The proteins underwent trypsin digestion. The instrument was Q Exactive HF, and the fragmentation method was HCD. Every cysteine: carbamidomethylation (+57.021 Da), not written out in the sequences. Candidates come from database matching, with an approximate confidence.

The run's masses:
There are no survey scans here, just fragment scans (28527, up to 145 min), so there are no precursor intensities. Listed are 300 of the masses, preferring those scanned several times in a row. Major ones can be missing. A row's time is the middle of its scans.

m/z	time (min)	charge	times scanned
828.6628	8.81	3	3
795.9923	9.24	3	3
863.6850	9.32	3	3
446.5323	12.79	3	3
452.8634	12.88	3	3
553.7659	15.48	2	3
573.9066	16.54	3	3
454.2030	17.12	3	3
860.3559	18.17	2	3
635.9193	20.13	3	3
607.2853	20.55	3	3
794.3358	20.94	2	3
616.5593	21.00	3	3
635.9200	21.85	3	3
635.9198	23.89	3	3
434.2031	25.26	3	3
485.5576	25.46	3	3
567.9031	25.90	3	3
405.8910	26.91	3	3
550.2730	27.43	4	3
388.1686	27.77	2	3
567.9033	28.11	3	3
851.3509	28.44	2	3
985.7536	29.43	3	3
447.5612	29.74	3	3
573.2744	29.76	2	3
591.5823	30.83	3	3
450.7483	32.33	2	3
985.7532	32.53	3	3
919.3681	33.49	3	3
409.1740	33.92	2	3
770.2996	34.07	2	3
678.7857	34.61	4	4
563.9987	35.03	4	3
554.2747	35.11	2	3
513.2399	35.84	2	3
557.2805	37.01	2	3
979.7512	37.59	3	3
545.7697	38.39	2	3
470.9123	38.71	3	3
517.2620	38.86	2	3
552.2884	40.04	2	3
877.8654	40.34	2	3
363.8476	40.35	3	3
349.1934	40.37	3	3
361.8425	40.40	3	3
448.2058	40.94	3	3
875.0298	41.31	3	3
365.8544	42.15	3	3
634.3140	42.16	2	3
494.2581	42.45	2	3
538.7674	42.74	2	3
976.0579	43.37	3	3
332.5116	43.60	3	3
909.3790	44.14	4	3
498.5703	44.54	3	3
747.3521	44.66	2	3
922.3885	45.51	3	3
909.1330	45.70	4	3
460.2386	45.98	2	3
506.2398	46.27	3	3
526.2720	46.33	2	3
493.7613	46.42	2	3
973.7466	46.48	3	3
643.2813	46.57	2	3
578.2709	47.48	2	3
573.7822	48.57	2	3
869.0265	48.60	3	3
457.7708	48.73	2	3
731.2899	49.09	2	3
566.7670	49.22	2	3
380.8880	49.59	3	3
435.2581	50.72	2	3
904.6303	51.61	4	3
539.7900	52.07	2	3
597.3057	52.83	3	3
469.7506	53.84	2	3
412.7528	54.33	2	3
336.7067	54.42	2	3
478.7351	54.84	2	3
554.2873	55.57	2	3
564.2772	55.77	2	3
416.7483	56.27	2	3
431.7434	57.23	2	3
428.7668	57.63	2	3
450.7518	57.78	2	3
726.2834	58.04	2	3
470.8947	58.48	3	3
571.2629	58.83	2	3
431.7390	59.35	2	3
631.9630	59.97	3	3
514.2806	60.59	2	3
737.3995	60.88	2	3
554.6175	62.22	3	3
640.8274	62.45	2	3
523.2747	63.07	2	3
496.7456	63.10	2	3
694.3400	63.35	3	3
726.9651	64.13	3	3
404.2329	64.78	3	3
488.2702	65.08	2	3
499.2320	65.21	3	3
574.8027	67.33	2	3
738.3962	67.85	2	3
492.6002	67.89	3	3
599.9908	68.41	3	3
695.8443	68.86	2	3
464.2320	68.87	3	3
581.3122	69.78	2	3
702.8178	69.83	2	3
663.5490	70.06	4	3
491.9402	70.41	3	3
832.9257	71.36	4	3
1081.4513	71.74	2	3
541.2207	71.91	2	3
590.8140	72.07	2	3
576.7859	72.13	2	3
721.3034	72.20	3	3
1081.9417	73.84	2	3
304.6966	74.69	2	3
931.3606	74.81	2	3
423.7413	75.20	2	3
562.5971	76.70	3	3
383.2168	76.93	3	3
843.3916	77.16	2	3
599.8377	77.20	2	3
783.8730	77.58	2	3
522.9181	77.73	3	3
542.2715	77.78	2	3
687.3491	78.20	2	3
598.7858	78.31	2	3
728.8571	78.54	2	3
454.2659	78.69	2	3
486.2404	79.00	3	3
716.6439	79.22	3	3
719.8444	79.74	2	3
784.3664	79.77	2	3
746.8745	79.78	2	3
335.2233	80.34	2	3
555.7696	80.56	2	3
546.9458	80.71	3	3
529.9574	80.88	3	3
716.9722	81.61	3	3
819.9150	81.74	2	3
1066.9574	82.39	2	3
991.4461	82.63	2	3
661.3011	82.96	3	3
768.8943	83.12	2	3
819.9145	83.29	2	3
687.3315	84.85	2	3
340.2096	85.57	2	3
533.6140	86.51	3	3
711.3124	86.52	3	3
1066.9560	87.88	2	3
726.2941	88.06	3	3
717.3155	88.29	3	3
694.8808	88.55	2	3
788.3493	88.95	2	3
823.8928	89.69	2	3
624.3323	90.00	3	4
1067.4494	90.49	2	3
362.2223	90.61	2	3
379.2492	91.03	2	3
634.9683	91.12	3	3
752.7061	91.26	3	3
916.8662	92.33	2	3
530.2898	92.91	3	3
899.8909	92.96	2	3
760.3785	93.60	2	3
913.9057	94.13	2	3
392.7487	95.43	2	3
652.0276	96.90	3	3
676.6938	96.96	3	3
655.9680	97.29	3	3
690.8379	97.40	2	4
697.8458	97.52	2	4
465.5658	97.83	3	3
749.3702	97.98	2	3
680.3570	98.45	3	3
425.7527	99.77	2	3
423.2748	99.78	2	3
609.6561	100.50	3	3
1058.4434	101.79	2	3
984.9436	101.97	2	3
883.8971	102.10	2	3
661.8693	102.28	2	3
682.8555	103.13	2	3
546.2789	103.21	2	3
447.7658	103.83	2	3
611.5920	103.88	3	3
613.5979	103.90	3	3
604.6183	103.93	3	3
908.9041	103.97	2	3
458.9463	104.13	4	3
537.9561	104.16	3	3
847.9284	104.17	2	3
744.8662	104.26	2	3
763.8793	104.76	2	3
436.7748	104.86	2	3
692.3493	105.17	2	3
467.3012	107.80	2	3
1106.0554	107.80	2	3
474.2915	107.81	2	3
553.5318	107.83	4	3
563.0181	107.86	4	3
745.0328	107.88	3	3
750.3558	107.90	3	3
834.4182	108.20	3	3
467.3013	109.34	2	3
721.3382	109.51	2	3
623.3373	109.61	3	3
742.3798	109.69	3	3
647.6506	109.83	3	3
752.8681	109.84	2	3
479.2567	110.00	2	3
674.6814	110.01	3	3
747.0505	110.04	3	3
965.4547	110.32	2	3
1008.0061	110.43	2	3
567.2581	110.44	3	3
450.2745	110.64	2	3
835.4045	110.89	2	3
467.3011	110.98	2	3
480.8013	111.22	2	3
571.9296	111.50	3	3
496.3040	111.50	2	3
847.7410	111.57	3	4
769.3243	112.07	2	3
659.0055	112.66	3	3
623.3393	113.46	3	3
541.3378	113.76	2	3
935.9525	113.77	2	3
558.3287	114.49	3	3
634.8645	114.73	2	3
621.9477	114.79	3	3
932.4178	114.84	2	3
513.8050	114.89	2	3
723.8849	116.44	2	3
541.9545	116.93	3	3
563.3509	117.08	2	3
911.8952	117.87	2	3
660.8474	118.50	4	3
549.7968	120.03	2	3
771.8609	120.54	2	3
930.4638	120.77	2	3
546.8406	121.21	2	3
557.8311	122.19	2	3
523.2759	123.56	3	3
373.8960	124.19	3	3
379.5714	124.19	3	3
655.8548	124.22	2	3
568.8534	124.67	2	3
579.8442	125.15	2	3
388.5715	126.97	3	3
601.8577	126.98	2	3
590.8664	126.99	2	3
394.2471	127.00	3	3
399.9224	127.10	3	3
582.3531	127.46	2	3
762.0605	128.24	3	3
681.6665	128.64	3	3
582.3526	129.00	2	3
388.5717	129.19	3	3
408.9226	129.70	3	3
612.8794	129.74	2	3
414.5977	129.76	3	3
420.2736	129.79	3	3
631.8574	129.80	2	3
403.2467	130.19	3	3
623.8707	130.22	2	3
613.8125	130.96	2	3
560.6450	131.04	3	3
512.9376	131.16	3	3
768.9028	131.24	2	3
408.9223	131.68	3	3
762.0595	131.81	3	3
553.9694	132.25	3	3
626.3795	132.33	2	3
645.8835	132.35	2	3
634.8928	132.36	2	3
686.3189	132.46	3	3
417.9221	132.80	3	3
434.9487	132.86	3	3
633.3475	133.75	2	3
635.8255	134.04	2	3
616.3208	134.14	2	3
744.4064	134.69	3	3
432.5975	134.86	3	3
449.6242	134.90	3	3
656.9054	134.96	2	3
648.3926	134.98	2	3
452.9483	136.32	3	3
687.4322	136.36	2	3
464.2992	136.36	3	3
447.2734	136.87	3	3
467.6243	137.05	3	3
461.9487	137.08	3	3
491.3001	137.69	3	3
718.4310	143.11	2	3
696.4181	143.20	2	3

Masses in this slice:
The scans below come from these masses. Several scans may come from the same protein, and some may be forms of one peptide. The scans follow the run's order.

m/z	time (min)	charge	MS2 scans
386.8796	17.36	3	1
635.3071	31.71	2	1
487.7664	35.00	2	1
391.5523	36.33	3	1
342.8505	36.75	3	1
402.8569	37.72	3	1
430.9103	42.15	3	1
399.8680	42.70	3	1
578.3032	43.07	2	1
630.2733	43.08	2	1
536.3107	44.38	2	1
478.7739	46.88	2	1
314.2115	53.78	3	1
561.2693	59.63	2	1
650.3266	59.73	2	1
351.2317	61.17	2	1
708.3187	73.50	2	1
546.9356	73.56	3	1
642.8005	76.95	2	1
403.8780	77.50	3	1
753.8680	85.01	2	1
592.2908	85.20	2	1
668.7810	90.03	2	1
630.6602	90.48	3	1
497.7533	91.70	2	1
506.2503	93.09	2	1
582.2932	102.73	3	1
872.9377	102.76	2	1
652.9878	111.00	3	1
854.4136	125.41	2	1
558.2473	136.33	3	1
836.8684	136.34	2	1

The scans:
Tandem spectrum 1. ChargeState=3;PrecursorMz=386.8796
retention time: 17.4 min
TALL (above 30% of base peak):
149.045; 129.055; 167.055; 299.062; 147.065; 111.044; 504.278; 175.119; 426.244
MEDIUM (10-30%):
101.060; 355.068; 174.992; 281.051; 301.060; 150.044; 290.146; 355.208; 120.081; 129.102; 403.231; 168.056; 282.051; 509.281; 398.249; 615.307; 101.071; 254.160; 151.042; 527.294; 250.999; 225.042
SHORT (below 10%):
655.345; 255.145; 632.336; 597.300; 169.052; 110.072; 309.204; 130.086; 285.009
Shortlist:
1. RPTATQTIDR | secure, 99%
Fragment annotation: 101.071 = immonium Q; 175.119 = y1+; 254.160 = b2+; 255.145 = b5-H2O++; 290.146 = y2+; 355.208 = b3+; 398.249 = a4+; 403.231 = y3+; 426.244 = b4+; 504.278 = y4+; 509.281 = b5-H2O+; 527.294 = b5+; 615.307 = y5-NH3+; 632.336 = y5+; 655.345 = b6+

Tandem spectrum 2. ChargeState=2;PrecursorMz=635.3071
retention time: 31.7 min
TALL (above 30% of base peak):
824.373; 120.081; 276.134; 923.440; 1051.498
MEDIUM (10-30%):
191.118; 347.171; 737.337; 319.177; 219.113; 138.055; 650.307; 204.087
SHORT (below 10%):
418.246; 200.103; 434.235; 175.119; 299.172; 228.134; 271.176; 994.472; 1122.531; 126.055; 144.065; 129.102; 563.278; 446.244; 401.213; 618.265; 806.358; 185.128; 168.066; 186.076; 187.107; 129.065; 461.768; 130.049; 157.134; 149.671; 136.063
Shortlist:
1. FAGAVSSSEASTR | secure, 99%
Fragment annotation: 120.081 = immonium F; 129.065 = internal AG; 175.119 = y1+; 187.107 = internal VS; 191.118 = a2+; 200.103 = internal AGA; 219.113 = b2+; 228.134 = internal GAV; 276.134 = b3+; 299.172 = internal AGAV; 319.177 = a4+; 347.171 = b4+; 418.246 = a5+; 434.235 = y4+; 446.244 = b5+; 563.278 = y5+; 650.307 = y6+; 737.337 = y7+; 806.358 = y8-H2O+; 824.373 = y8+; 923.440 = y9+; 994.472 = y10+; 1051.498 = y11+; 1122.531 = y12+

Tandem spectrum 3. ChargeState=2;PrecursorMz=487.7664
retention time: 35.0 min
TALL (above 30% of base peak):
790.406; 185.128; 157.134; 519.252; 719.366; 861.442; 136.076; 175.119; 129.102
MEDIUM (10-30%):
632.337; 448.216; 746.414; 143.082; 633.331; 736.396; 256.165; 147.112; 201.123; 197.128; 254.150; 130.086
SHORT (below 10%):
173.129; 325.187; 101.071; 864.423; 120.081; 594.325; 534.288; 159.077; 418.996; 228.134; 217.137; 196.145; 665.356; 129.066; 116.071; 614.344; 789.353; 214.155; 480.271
Shortlist:
1. IAASLASGER | secure, 99%
Fragment annotation: 143.082 = internal AA; 157.134 = a2+; 159.077 = internal AS; 173.129 = internal SL-CO; 175.119 = y1+; 185.128 = b2+; 201.123 = internal SL; 256.165 = b3+; 325.187 = b4-H2O+; 448.216 = y4+; 519.252 = y5+; 614.344 = b7+; 632.337 = y6+; 719.366 = y7+; 790.406 = y8+; 861.442 = y9+

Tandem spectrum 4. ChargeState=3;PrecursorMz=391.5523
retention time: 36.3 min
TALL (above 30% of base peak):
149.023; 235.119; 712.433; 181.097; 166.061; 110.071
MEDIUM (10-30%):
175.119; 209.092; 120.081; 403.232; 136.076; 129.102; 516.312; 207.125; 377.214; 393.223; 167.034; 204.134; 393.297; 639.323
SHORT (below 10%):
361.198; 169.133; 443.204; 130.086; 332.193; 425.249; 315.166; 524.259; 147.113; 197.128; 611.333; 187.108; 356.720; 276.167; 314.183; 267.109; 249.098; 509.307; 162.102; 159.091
Shortlist:
1. EPPHPVLAQGK | secure, 99%
Fragment annotation: 110.071 = immonium H; 129.102 = y1-H2O+; 130.086 = y1-NH3+; 147.113 = y1+; 187.108 = y2-NH3+; 204.134 = y2+; 209.092 = b2-H2O+; 314.183 = y3-H2O+; 315.166 = y3-NH3+; 332.193 = y3+; 356.720 = y7++; 403.232 = y4+; 425.249 = y8++; 443.204 = b4-H2O+; 509.307 = internal PVLAQ; 516.312 = y5+; 639.323 = b6-H2O+; 712.433 = y7+

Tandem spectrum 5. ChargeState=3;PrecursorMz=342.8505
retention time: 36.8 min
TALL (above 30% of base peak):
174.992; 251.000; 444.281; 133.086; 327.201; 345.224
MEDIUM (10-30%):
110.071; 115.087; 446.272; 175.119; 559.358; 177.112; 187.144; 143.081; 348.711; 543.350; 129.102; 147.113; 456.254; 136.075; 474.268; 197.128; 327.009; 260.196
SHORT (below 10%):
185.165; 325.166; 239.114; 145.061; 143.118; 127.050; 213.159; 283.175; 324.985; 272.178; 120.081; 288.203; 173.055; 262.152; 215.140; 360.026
Shortlist:
1. DGGTHLTGLR | secure, 99%
Fragment annotation: 110.071 = immonium H; 145.061 = a2+; 173.055 = b2+; 175.119 = y1+; 288.203 = y2+; 345.224 = y3+; 348.711 = y6++; 446.272 = y4+; 456.254 = y9++; 559.358 = y5+

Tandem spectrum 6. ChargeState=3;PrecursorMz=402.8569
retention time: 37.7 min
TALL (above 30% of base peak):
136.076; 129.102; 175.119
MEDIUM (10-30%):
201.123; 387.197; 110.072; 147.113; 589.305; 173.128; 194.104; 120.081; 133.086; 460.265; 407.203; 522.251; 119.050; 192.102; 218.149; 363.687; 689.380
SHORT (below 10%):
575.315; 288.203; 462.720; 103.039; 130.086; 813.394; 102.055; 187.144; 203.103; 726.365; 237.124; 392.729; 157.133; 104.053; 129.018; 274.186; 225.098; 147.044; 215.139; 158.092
Shortlist:
1. YTESHEWVR | secure, 99%
Fragment annotation: 102.055 = immonium E; 110.072 = immonium H; 136.076 = immonium Y; 158.092 = y1-NH3+; 175.119 = y1+; 225.098 = internal SH; 237.124 = a2+; 274.186 = y2+; 363.687 = y5++; 407.203 = y6++; 460.265 = y3+; 462.720 = y7-H2O++; 522.251 = y8++; 589.305 = y4+; 726.365 = y5+; 813.394 = y6+

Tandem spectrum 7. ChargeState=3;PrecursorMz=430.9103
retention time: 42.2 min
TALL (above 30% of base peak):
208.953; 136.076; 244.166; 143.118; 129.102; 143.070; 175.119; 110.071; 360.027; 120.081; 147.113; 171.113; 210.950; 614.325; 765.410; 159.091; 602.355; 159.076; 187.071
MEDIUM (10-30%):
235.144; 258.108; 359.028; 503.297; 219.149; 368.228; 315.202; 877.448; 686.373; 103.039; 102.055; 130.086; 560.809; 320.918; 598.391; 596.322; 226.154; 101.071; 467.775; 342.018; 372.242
Shortlist:
1. VADAAGAHAVIAPK | secure, 99%
Fragment annotation: 110.071 = immonium H; 129.102 = y1-H2O+; 130.086 = y1-NH3+; 143.118 = a2+; 147.113 = y1+; 171.113 = b2+; 226.154 = y2-H2O+; 244.166 = y2+; 258.108 = internal ADA; 315.202 = y3+; 368.228 = y7++; 467.775 = y10++; 503.297 = y11++; 560.809 = y12++; 596.322 = y13++; 598.391 = y6+

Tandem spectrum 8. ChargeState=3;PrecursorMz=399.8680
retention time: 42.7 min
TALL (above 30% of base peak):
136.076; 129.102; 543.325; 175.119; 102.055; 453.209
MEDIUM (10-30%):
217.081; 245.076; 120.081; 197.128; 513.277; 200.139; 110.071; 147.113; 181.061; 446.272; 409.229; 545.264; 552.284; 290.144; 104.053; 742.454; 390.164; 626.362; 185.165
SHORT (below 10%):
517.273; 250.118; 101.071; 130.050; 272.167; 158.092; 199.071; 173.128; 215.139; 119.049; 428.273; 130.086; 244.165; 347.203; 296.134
Shortlist:
1. KQPYEVYDR | secure, 99%
Fragment annotation: 101.071 = immonium Q; 102.055 = immonium E; 120.081 = b2-H2O++; 136.076 = immonium Y; 158.092 = y1-NH3+; 175.119 = y1+; 290.144 = y2+; 390.164 = internal PYE; 453.209 = y3+; 517.273 = b4+; 552.284 = y4+

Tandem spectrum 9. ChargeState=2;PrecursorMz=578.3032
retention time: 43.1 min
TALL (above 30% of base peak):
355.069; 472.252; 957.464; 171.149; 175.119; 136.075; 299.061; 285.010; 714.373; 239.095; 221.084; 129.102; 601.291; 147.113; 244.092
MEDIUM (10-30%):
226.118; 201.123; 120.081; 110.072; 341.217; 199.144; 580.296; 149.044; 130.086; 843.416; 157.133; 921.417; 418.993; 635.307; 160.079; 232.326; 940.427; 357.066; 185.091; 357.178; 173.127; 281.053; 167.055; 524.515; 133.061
Shortlist:
1. VVNELEPAER | secure, 99%
Fragment annotation: 171.149 = a2+; 175.119 = y1+; 199.144 = b2+; 357.178 = internal NEL; 472.252 = y4+; 601.291 = y5+; 714.373 = y6+; 843.416 = y7+; 940.427 = y8-NH3+; 957.464 = y8+

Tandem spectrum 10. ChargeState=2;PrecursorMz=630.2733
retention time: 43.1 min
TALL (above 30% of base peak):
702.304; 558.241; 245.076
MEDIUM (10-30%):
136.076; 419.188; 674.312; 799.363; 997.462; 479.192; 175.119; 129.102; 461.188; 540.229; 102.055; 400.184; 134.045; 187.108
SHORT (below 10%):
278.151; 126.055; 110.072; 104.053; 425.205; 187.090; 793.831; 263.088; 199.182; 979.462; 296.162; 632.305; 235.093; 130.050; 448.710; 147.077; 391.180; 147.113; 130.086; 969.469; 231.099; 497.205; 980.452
Shortlist:
1. MMRPGEPPTED | secure, 99%
Fragment annotation: 102.055 = immonium E; 104.053 = immonium M; 134.045 = y1+; 231.099 = internal TE; 235.093 = a2+; 245.076 = b2-H2O+; 263.088 = b2+; 278.151 = internal PPT-H2O; 296.162 = internal PPT; 391.180 = b7-H2O++; 400.184 = b7++; 419.188 = b3+; 425.205 = internal EPPT; 448.710 = b8++; 461.188 = y4+; 540.229 = y5-H2O+; 558.241 = y5+; 674.312 = a6+; 702.304 = b6+; 799.363 = b7+; 969.469 = a9+; 997.462 = b9+

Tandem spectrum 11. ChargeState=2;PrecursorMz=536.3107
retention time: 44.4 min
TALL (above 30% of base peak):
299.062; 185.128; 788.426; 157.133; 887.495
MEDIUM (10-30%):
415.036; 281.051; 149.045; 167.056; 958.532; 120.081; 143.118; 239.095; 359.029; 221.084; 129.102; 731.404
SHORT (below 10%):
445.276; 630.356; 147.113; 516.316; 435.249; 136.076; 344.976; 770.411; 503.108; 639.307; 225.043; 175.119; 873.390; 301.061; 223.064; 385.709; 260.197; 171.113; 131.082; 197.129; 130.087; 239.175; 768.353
Shortlist:
1. IAVGTNAGQIK | secure, 99%
Fragment annotation: 129.102 = y1-H2O+; 130.087 = y1-NH3+; 143.118 = internal AV-CO; 147.113 = y1+; 157.133 = a2+; 171.113 = internal AV; 185.128 = b2+; 260.197 = y2+; 385.709 = y8-H2O++; 435.249 = y9-H2O++; 445.276 = y4+; 516.316 = y5+; 630.356 = y6+; 731.404 = y7+; 770.411 = y8-H2O+; 788.426 = y8+; 887.495 = y9+; 958.532 = y10+

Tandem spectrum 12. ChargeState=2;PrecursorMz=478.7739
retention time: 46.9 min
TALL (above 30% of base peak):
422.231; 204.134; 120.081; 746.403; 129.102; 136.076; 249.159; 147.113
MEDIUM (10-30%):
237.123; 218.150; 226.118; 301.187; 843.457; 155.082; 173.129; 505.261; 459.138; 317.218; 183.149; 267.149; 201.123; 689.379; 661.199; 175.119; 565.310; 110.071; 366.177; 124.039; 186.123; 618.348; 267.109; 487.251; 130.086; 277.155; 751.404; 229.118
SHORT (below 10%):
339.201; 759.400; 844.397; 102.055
Shortlist:
1. LPGALASEAK | secure, 99%
Fragment annotation: 102.055 = immonium E; 129.102 = y1-H2O+; 130.086 = y1-NH3+; 147.113 = y1+; 183.149 = a2+; 201.123 = y2-NH3+; 218.150 = y2+; 226.118 = internal PGA; 339.201 = b4+; 422.231 = y9++; 487.251 = y5-H2O+; 505.261 = y5+; 618.348 = y6+; 689.379 = y7+; 746.403 = y8+; 843.457 = y9+

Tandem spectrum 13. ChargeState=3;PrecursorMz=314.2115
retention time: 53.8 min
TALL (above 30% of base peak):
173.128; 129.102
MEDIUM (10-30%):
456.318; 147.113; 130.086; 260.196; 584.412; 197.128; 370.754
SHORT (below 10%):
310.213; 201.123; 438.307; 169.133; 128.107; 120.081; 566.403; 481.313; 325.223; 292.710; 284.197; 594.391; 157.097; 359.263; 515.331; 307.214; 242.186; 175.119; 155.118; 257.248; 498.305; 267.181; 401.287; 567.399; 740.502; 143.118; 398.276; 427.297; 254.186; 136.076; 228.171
Shortlist:
1. SLGVKPVLK | secure, 99%
Fragment annotation: 129.102 = y1-H2O+; 130.086 = y1-NH3+; 147.113 = y1+; 157.097 = internal GV; 169.133 = internal PV-CO; 173.128 = a2+; 197.128 = internal PV; 201.123 = b2+; 228.171 = internal VK; 242.186 = y2-H2O+; 260.196 = y2+; 284.197 = y5-NH3++; 292.710 = y5++; 310.213 = internal PVL; 325.223 = internal VKP; 359.263 = y3+; 370.754 = y7++; 398.276 = internal LGVK; 427.297 = y8++; 438.307 = y4-H2O+; 456.318 = y4+; 584.412 = y5+; 740.502 = y7+

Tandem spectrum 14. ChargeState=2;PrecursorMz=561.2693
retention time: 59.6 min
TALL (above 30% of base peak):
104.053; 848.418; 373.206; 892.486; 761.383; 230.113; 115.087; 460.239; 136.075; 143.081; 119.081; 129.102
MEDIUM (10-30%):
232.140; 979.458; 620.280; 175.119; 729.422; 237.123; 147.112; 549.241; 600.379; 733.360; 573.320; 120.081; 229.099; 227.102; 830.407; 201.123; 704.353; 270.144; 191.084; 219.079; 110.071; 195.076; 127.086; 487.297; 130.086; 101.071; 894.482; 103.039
Shortlist:
1. AAMSGMLSPEK | secure, 99%
Fragment annotation: 104.053 = immonium M; 115.087 = a2+; 129.102 = y1-H2O+; 130.086 = y1-NH3+; 143.081 = b2+; 147.112 = y1+; 191.084 = internal MS-CO; 201.123 = internal LS; 219.079 = internal MS; 227.102 = internal PE; 373.206 = y3+; 460.239 = y4+; 573.320 = y5+; 761.383 = y7+; 830.407 = y8-H2O+; 848.418 = y8+; 979.458 = y9+

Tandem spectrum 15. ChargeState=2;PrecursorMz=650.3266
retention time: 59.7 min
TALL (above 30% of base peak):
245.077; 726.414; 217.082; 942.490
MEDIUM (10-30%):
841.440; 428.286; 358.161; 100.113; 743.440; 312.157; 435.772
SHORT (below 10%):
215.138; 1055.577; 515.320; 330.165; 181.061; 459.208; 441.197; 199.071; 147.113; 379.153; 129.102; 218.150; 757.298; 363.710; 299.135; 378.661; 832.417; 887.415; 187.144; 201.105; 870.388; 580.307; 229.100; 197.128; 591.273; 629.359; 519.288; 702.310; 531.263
Shortlist:
1. DELTDPNSPLAK | secure, 99%
Fragment annotation: 129.102 = y1-H2O+; 147.113 = y1+; 187.144 = internal LT-CO; 197.128 = internal LT-H2O; 215.138 = internal LT; 217.082 = a2+; 218.150 = y2+; 245.077 = b2+; 299.135 = internal PNS; 330.165 = a3+; 358.161 = b3+; 363.710 = y7++; 428.286 = y4+; 441.197 = b4-H2O+; 459.208 = b4+; 515.320 = y5+; 519.288 = y10-H2O++; 580.307 = internal PNSPLA; 629.359 = y6+; 726.414 = y7+; 841.440 = y8+; 942.490 = y9+; 1055.577 = y10+

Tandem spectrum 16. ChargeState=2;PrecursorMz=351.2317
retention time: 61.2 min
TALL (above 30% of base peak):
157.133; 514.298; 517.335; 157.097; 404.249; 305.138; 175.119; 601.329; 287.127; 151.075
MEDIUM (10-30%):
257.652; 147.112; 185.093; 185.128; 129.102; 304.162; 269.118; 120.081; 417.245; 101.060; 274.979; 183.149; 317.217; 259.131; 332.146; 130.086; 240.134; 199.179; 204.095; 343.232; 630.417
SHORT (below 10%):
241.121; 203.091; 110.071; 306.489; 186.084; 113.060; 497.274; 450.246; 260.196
Shortlist:
1. ALISGLK | secure, 99%
Fragment annotation: 129.102 = y1-H2O+; 130.086 = y1-NH3+; 147.112 = y1+; 157.133 = a2+; 185.128 = b2+; 260.196 = y2+; 317.217 = y3+; 404.249 = y4+; 517.335 = y5+; 630.417 = y6+

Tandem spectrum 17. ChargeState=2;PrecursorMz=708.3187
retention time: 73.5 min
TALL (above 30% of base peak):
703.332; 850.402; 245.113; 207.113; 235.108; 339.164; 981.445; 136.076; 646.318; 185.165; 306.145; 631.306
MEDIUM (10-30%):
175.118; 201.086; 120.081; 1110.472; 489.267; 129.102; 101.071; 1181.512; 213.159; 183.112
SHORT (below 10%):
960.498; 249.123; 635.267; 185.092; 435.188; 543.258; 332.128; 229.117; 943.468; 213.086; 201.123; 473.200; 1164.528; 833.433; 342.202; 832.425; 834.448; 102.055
Shortlist:
1. AYAEMFGPTTGDR | secure, 99%
Fragment annotation: 102.055 = immonium E; 120.081 = immonium F; 136.076 = immonium Y; 175.118 = y1+; 201.086 = internal AE; 207.113 = a2+; 235.108 = b2+; 306.145 = b3+; 332.128 = internal AEM; 435.188 = b4+; 646.318 = y6+; 703.332 = y7+; 850.402 = y8+; 981.445 = y9+; 1110.472 = y10+; 1181.512 = y11+

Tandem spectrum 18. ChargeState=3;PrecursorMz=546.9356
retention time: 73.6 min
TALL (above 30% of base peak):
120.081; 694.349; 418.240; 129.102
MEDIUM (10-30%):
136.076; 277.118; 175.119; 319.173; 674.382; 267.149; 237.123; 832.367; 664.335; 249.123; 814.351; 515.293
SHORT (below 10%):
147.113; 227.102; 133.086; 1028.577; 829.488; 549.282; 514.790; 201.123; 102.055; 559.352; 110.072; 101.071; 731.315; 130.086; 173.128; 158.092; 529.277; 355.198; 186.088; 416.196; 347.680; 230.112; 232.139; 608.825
Shortlist:
1. VKDTGDDTIFEVSGR | secure, 98%
Fragment annotation: 102.055 = immonium E; 120.081 = immonium F; 158.092 = y1-NH3+; 175.119 = y1+; 232.139 = y2+; 249.123 = internal FE-CO; 277.118 = internal FE; 319.173 = y3+; 347.680 = y6++; 418.240 = y4+; 529.277 = y5-H2O+; 694.349 = y6+; 731.315 = b7+; 814.351 = b8-H2O+; 832.367 = b8+

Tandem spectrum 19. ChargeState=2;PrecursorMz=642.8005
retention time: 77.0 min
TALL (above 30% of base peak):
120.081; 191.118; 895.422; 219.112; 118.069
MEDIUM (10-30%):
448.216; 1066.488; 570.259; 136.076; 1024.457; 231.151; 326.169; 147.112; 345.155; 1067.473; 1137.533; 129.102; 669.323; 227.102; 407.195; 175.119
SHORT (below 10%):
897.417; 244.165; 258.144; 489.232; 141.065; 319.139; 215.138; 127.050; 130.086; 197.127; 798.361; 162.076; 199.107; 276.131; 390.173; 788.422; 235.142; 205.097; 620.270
Shortlist:
1. AFGNPEVYMEK | secure, 99%
Fragment annotation: 120.081 = immonium F; 129.102 = y1-H2O+; 130.086 = y1-NH3+; 136.076 = immonium Y; 147.112 = y1+; 191.118 = a2+; 199.107 = internal PE-CO; 205.097 = internal FG; 219.112 = b2+; 227.102 = internal PE; 258.144 = y2-H2O+; 276.131 = b3+; 319.139 = internal FGN; 326.169 = internal PEV; 390.173 = b4+; 407.195 = y3+; 448.216 = y7++; 489.232 = internal PEVY; 570.259 = y4+; 620.270 = internal PEVYM; 669.323 = y5+; 798.361 = y6+; 895.422 = y7+; 1066.488 = y9+

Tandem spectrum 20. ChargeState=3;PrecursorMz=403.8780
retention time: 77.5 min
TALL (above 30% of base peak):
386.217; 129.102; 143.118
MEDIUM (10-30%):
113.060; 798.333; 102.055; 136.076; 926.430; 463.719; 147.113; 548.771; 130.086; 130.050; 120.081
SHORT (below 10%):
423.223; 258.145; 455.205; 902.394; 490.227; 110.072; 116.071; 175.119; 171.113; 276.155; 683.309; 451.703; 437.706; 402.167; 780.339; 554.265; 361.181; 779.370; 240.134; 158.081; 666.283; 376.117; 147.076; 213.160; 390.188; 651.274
Shortlist:
1. LGIKDEMFEK | secure, 99%
Fragment annotation: 102.055 = immonium E; 120.081 = immonium F; 129.102 = y1-H2O+; 130.086 = y1-NH3+; 143.118 = a2+; 147.113 = y1+; 171.113 = b2+; 258.145 = y2-H2O+; 276.155 = y2+; 376.117 = internal DEM; 423.223 = y3+; 455.205 = y7-NH3++; 463.719 = y7++; 548.771 = y9++; 554.265 = y4+; 666.283 = y5-NH3+; 683.309 = y5+; 798.333 = y6+; 926.430 = y7+

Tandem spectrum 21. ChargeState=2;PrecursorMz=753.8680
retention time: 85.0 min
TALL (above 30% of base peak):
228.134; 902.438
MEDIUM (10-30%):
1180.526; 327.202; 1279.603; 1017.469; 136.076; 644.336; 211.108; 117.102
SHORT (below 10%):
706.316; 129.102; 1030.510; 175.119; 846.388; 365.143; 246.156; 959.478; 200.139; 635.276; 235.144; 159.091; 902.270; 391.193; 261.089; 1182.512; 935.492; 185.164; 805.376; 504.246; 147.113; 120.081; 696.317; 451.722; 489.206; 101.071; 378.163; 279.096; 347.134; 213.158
Shortlist:
1. VQVYDPVAMEEAR | secure, 99%
Fragment annotation: 101.071 = immonium Q; 136.076 = immonium Y; 175.119 = y1+; 200.139 = a2+; 211.108 = b2-NH3+; 228.134 = b2+; 246.156 = y2+; 261.089 = internal ME; 279.096 = internal YD; 327.202 = b3+; 378.163 = internal VYD; 451.722 = y8++; 504.246 = y4+; 635.276 = y5+; 706.316 = y6+; 805.376 = y7+; 902.438 = y8+; 1017.469 = y9+; 1180.526 = y10+; 1279.603 = y11+

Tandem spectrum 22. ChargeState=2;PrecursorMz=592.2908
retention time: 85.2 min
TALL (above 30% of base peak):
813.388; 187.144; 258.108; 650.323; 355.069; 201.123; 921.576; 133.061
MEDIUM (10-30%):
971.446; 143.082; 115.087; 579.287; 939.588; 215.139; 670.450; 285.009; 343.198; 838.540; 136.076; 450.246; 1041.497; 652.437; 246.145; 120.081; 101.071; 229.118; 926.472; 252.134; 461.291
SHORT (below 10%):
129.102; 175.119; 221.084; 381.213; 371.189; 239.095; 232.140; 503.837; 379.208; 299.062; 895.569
Shortlist: unassigned

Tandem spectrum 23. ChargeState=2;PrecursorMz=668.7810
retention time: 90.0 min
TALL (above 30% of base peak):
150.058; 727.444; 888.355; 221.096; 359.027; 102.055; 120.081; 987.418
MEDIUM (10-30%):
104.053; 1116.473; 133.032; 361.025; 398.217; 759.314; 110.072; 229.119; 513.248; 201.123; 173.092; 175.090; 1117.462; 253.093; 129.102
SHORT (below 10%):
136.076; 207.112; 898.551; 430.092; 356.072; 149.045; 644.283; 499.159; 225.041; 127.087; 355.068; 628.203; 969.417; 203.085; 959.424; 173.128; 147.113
Shortlist:
1. FIHDMDEVEAM | secure, 99%
Fragment annotation: 102.055 = immonium E; 104.053 = immonium M; 110.072 = immonium H; 120.081 = immonium F; 150.058 = y1+; 201.123 = internal EV-CO; 203.085 = y2-H2O+; 221.096 = y2+; 229.119 = internal EV; 253.093 = internal HD; 398.217 = b3+; 499.159 = internal HDMD; 513.248 = b4+; 644.283 = b5+; 759.314 = b6+; 888.355 = b7+; 959.424 = a8+; 969.417 = b8-H2O+; 987.418 = b8+; 1116.473 = b9+

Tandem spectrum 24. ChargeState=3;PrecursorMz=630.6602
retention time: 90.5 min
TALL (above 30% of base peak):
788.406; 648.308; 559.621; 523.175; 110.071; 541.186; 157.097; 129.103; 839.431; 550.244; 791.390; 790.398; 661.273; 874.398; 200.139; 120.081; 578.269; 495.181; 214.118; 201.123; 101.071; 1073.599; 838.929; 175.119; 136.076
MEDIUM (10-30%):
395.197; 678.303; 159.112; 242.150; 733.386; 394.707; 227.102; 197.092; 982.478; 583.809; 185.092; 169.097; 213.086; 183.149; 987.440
Shortlist:
1. VNPN[+0.9840]GGAIALGHPLGMSGAR | probable, 85%
Fragment annotation: 110.071 = immonium H; 175.119 = y1+; 197.092 = b2-NH3+; 214.118 = b2+; 242.150 = internal GAI; 394.707 = y8++; 559.621 = y18+++; 578.269 = y6+; 583.809 = y12++; 788.406 = y8+; 790.398 = y17++; 838.929 = y18++; 839.431 = y18++ isotope; 982.478 = y10+

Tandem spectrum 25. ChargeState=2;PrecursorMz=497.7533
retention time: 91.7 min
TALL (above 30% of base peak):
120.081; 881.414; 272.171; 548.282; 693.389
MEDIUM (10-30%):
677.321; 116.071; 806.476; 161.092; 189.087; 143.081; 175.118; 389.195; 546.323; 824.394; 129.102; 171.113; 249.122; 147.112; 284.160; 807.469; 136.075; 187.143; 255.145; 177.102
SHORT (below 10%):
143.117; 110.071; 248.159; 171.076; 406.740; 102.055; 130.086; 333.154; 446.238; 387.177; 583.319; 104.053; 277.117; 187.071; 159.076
Shortlist:
1. IGFEFEPR | secure, 99%
Fragment annotation: 102.055 = immonium E; 120.081 = immonium F; 143.117 = a2+; 171.113 = b2+; 175.118 = y1+; 249.122 = internal FE-CO; 255.145 = y2-NH3+; 272.171 = y2+; 277.117 = internal FE; 548.282 = y4+; 677.321 = y5+; 824.394 = y6+; 881.414 = y7+

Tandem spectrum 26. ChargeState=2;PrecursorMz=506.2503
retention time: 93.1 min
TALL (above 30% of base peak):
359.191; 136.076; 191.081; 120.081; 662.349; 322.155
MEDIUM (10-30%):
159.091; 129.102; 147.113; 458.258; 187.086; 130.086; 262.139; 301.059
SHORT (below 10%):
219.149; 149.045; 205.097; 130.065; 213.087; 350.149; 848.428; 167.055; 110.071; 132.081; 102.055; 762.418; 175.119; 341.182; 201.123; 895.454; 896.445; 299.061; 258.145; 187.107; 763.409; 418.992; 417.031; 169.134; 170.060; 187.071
Shortlist:
1. YWGFVPDK | secure, 99%
Fragment annotation: 120.081 = immonium F; 129.102 = y1-H2O+; 130.086 = y1-NH3+; 136.076 = immonium Y; 147.113 = y1+; 159.091 = immonium W; 205.097 = internal GF; 213.087 = internal PD; 262.139 = y2+; 322.155 = a2+; 341.182 = y3-H2O+; 350.149 = b2+; 359.191 = y3+; 458.258 = y4+; 662.349 = y6+; 848.428 = y7+

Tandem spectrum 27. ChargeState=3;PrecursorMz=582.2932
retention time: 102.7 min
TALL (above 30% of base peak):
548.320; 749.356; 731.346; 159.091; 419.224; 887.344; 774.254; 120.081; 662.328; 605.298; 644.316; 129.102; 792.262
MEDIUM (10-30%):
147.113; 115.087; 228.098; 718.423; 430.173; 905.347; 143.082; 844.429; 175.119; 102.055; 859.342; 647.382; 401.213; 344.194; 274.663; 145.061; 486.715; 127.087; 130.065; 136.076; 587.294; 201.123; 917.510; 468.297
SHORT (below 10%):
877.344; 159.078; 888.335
Shortlist:
1. AMANPDEVGAAAVPYLR | probable, 90%
Fragment annotation: 102.055 = immonium E; 136.076 = immonium Y; 175.119 = y1+; 274.663 = y4++; 548.320 = y4+; 647.382 = y5+; 718.423 = y6+; 917.510 = y9+

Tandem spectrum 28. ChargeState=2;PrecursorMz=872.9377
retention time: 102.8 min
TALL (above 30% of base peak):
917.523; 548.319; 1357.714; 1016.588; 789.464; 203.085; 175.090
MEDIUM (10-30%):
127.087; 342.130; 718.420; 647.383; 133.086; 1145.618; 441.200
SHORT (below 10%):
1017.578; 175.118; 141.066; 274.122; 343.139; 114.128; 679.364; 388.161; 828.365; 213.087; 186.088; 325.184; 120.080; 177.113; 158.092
Same neutral mass as scan 27, in a different charge state and at about the same time. Shared peaks include that scan's y1+, y4+, y5+, y6+ and y9+.
Shortlist:
1. AMANPDEVGAAAVPYLR | secure, 99%
Fragment annotation: 158.092 = y1-NH3+; 175.090 = a2+; 175.118 = y1+; 186.088 = internal AN; 203.085 = b2+; 213.087 = internal PD; 274.122 = b3+; 342.130 = internal PDE; 388.161 = b4+; 441.200 = internal PDEV; 548.319 = y4+; 647.383 = y5+; 679.364 = y13++; 718.420 = y6+; 789.464 = y7+; 828.365 = b8+; 917.523 = y9+; 1016.588 = y10+; 1145.618 = y11+; 1357.714 = y13+

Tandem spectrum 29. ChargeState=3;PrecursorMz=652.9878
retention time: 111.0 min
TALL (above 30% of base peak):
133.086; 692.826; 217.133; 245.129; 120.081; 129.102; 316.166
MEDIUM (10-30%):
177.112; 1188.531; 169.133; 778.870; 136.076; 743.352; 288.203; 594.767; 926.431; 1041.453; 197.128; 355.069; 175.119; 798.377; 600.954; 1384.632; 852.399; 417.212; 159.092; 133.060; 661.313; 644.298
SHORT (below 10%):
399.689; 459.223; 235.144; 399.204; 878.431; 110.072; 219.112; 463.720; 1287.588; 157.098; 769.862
Shortlist:
1. GVPFATPVFDGAHEDEIR | secure, 99%
Fragment annotation: 110.072 = immonium H; 120.081 = immonium F; 129.102 = a2+; 157.098 = b2+; 169.133 = internal VP-CO; 175.119 = y1+; 197.128 = internal VP; 217.133 = internal PF-CO; 219.112 = internal FA; 245.129 = internal PF; 288.203 = y2+; 316.166 = internal PFA; 399.689 = y6++; 417.212 = internal PFAT; 459.223 = internal PVFD; 463.720 = y8++; 594.767 = y10++; 600.954 = y16+++; 644.298 = y11++; 661.313 = y5+; 692.826 = y12++; 743.352 = y13++; 769.862 = y14-H2O++; 778.870 = y14++; 798.377 = y6+; 852.399 = y15++; 926.431 = y8+; 1041.453 = y9+; 1188.531 = y10+; 1287.588 = y11+; 1384.632 = y12+

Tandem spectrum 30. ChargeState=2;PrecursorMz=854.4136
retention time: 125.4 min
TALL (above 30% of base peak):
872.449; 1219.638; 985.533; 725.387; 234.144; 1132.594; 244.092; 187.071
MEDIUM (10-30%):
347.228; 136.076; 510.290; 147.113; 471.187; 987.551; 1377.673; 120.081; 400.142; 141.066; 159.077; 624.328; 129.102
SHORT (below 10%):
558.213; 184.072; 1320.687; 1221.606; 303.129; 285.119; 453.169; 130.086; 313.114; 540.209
Shortlist:
1. ADGSGTSFIFTNYLSK | secure, 99%
Fragment annotation: 120.081 = immonium F; 129.102 = y1-H2O+; 130.086 = y1-NH3+; 136.076 = immonium Y; 147.113 = y1+; 159.077 = a2+; 187.071 = b2+; 234.144 = y2+; 244.092 = b3+; 303.129 = internal GSGT; 313.114 = b4-H2O+; 347.228 = y3+; 471.187 = b6-H2O+; 510.290 = y4+; 558.213 = b7-H2O+; 624.328 = y5+; 725.387 = y6+; 872.449 = y7+; 985.533 = y8+; 1132.594 = y9+; 1219.638 = y10+; 1320.687 = y11+

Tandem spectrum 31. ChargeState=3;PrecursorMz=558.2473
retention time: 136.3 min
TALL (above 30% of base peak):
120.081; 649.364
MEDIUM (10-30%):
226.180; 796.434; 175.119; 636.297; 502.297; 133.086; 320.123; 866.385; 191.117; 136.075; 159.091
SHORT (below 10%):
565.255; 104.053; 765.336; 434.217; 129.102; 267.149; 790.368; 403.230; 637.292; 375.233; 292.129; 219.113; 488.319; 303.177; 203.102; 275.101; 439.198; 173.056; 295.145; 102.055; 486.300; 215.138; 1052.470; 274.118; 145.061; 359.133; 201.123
Shortlist:
1. AFGDWMVTEAMMQR | secure, 99%
Fragment annotation: 102.055 = immonium E; 104.053 = immonium M; 120.081 = immonium F; 145.061 = internal GD-CO; 159.091 = immonium W; 173.056 = internal GD; 175.119 = y1+; 191.117 = a2+; 201.123 = internal VT; 219.113 = b2+; 303.177 = y2+; 320.123 = internal FGD; 359.133 = internal GDW; 434.217 = y3+; 565.255 = y4+; 636.297 = y5+; 765.336 = y6+; 866.385 = y7+

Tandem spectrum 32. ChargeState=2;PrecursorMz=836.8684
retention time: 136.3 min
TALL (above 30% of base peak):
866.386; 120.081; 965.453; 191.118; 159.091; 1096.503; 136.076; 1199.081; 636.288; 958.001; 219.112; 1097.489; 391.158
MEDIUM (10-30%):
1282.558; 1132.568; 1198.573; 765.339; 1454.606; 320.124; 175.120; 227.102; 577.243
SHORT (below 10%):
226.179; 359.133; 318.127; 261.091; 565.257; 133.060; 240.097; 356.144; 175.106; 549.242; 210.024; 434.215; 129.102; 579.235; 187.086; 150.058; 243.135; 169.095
The same neutral mass as scan 31, in a different charge state and at about the same time. Recurring here: scan 31's b2+, y1+, y3+, y4+, y5+, y6+ and y7+.
Shortlist:
1. AFGDWMVTEAMMQR | secure, 99%
Fragment annotation: 120.081 = immonium F; 159.091 = immonium W; 175.120 = y1+; 191.118 = a2+; 219.112 = b2+; 318.127 = internal WM; 320.124 = internal FGD; 359.133 = internal GDW; 391.158 = b4+; 434.215 = y3+; 549.242 = a5+; 565.257 = y4+; 577.243 = b5+; 636.288 = y5+; 765.339 = y6+; 866.386 = y7+; 965.453 = y8+; 1096.503 = y9+; 1282.558 = y10+; 1454.606 = y12+

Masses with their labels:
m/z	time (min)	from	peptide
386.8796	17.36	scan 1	RPTATQTIDR
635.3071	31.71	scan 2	FAGAVSSSEASTR
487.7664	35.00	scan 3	IAASLASGER
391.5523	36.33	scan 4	EPPHPVLAQGK
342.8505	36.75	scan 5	DGGTHLTGLR
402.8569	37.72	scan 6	YTESHEWVR
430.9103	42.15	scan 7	VADAAGAHAVIAPK
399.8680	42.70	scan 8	KQPYEVYDR
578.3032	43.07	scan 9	VVNELEPAER
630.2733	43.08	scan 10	MMRPGEPPTED
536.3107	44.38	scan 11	IAVGTNAGQIK
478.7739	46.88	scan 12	LPGALASEAK
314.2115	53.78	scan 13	SLGVKPVLK
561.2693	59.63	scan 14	AAMSGMLSPEK
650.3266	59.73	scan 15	DELTDPNSPLAK
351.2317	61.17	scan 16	ALISGLK
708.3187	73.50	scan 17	AYAEMFGPTTGDR
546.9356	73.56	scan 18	VKDTGDDTIFEVSGR
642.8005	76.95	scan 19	AFGNPEVYMEK
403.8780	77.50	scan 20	LGIKDEMFEK
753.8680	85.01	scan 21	VQVYDPVAMEEAR
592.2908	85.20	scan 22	unknown
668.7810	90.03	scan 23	FIHDMDEVEAM
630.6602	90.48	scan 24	VNPN[+0.9840]GGAIALGHPLGMSGAR
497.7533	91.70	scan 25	IGFEFEPR
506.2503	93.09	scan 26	YWGFVPDK
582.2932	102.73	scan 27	AMANPDEVGAAAVPYLR
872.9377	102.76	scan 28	AMANPDEVGAAAVPYLR
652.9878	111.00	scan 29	GVPFATPVFDGAHEDEIR
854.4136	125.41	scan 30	ADGSGTSFIFTNYLSK
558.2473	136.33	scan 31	AFGDWMVTEAMMQR
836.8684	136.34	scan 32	AFGDWMVTEAMMQR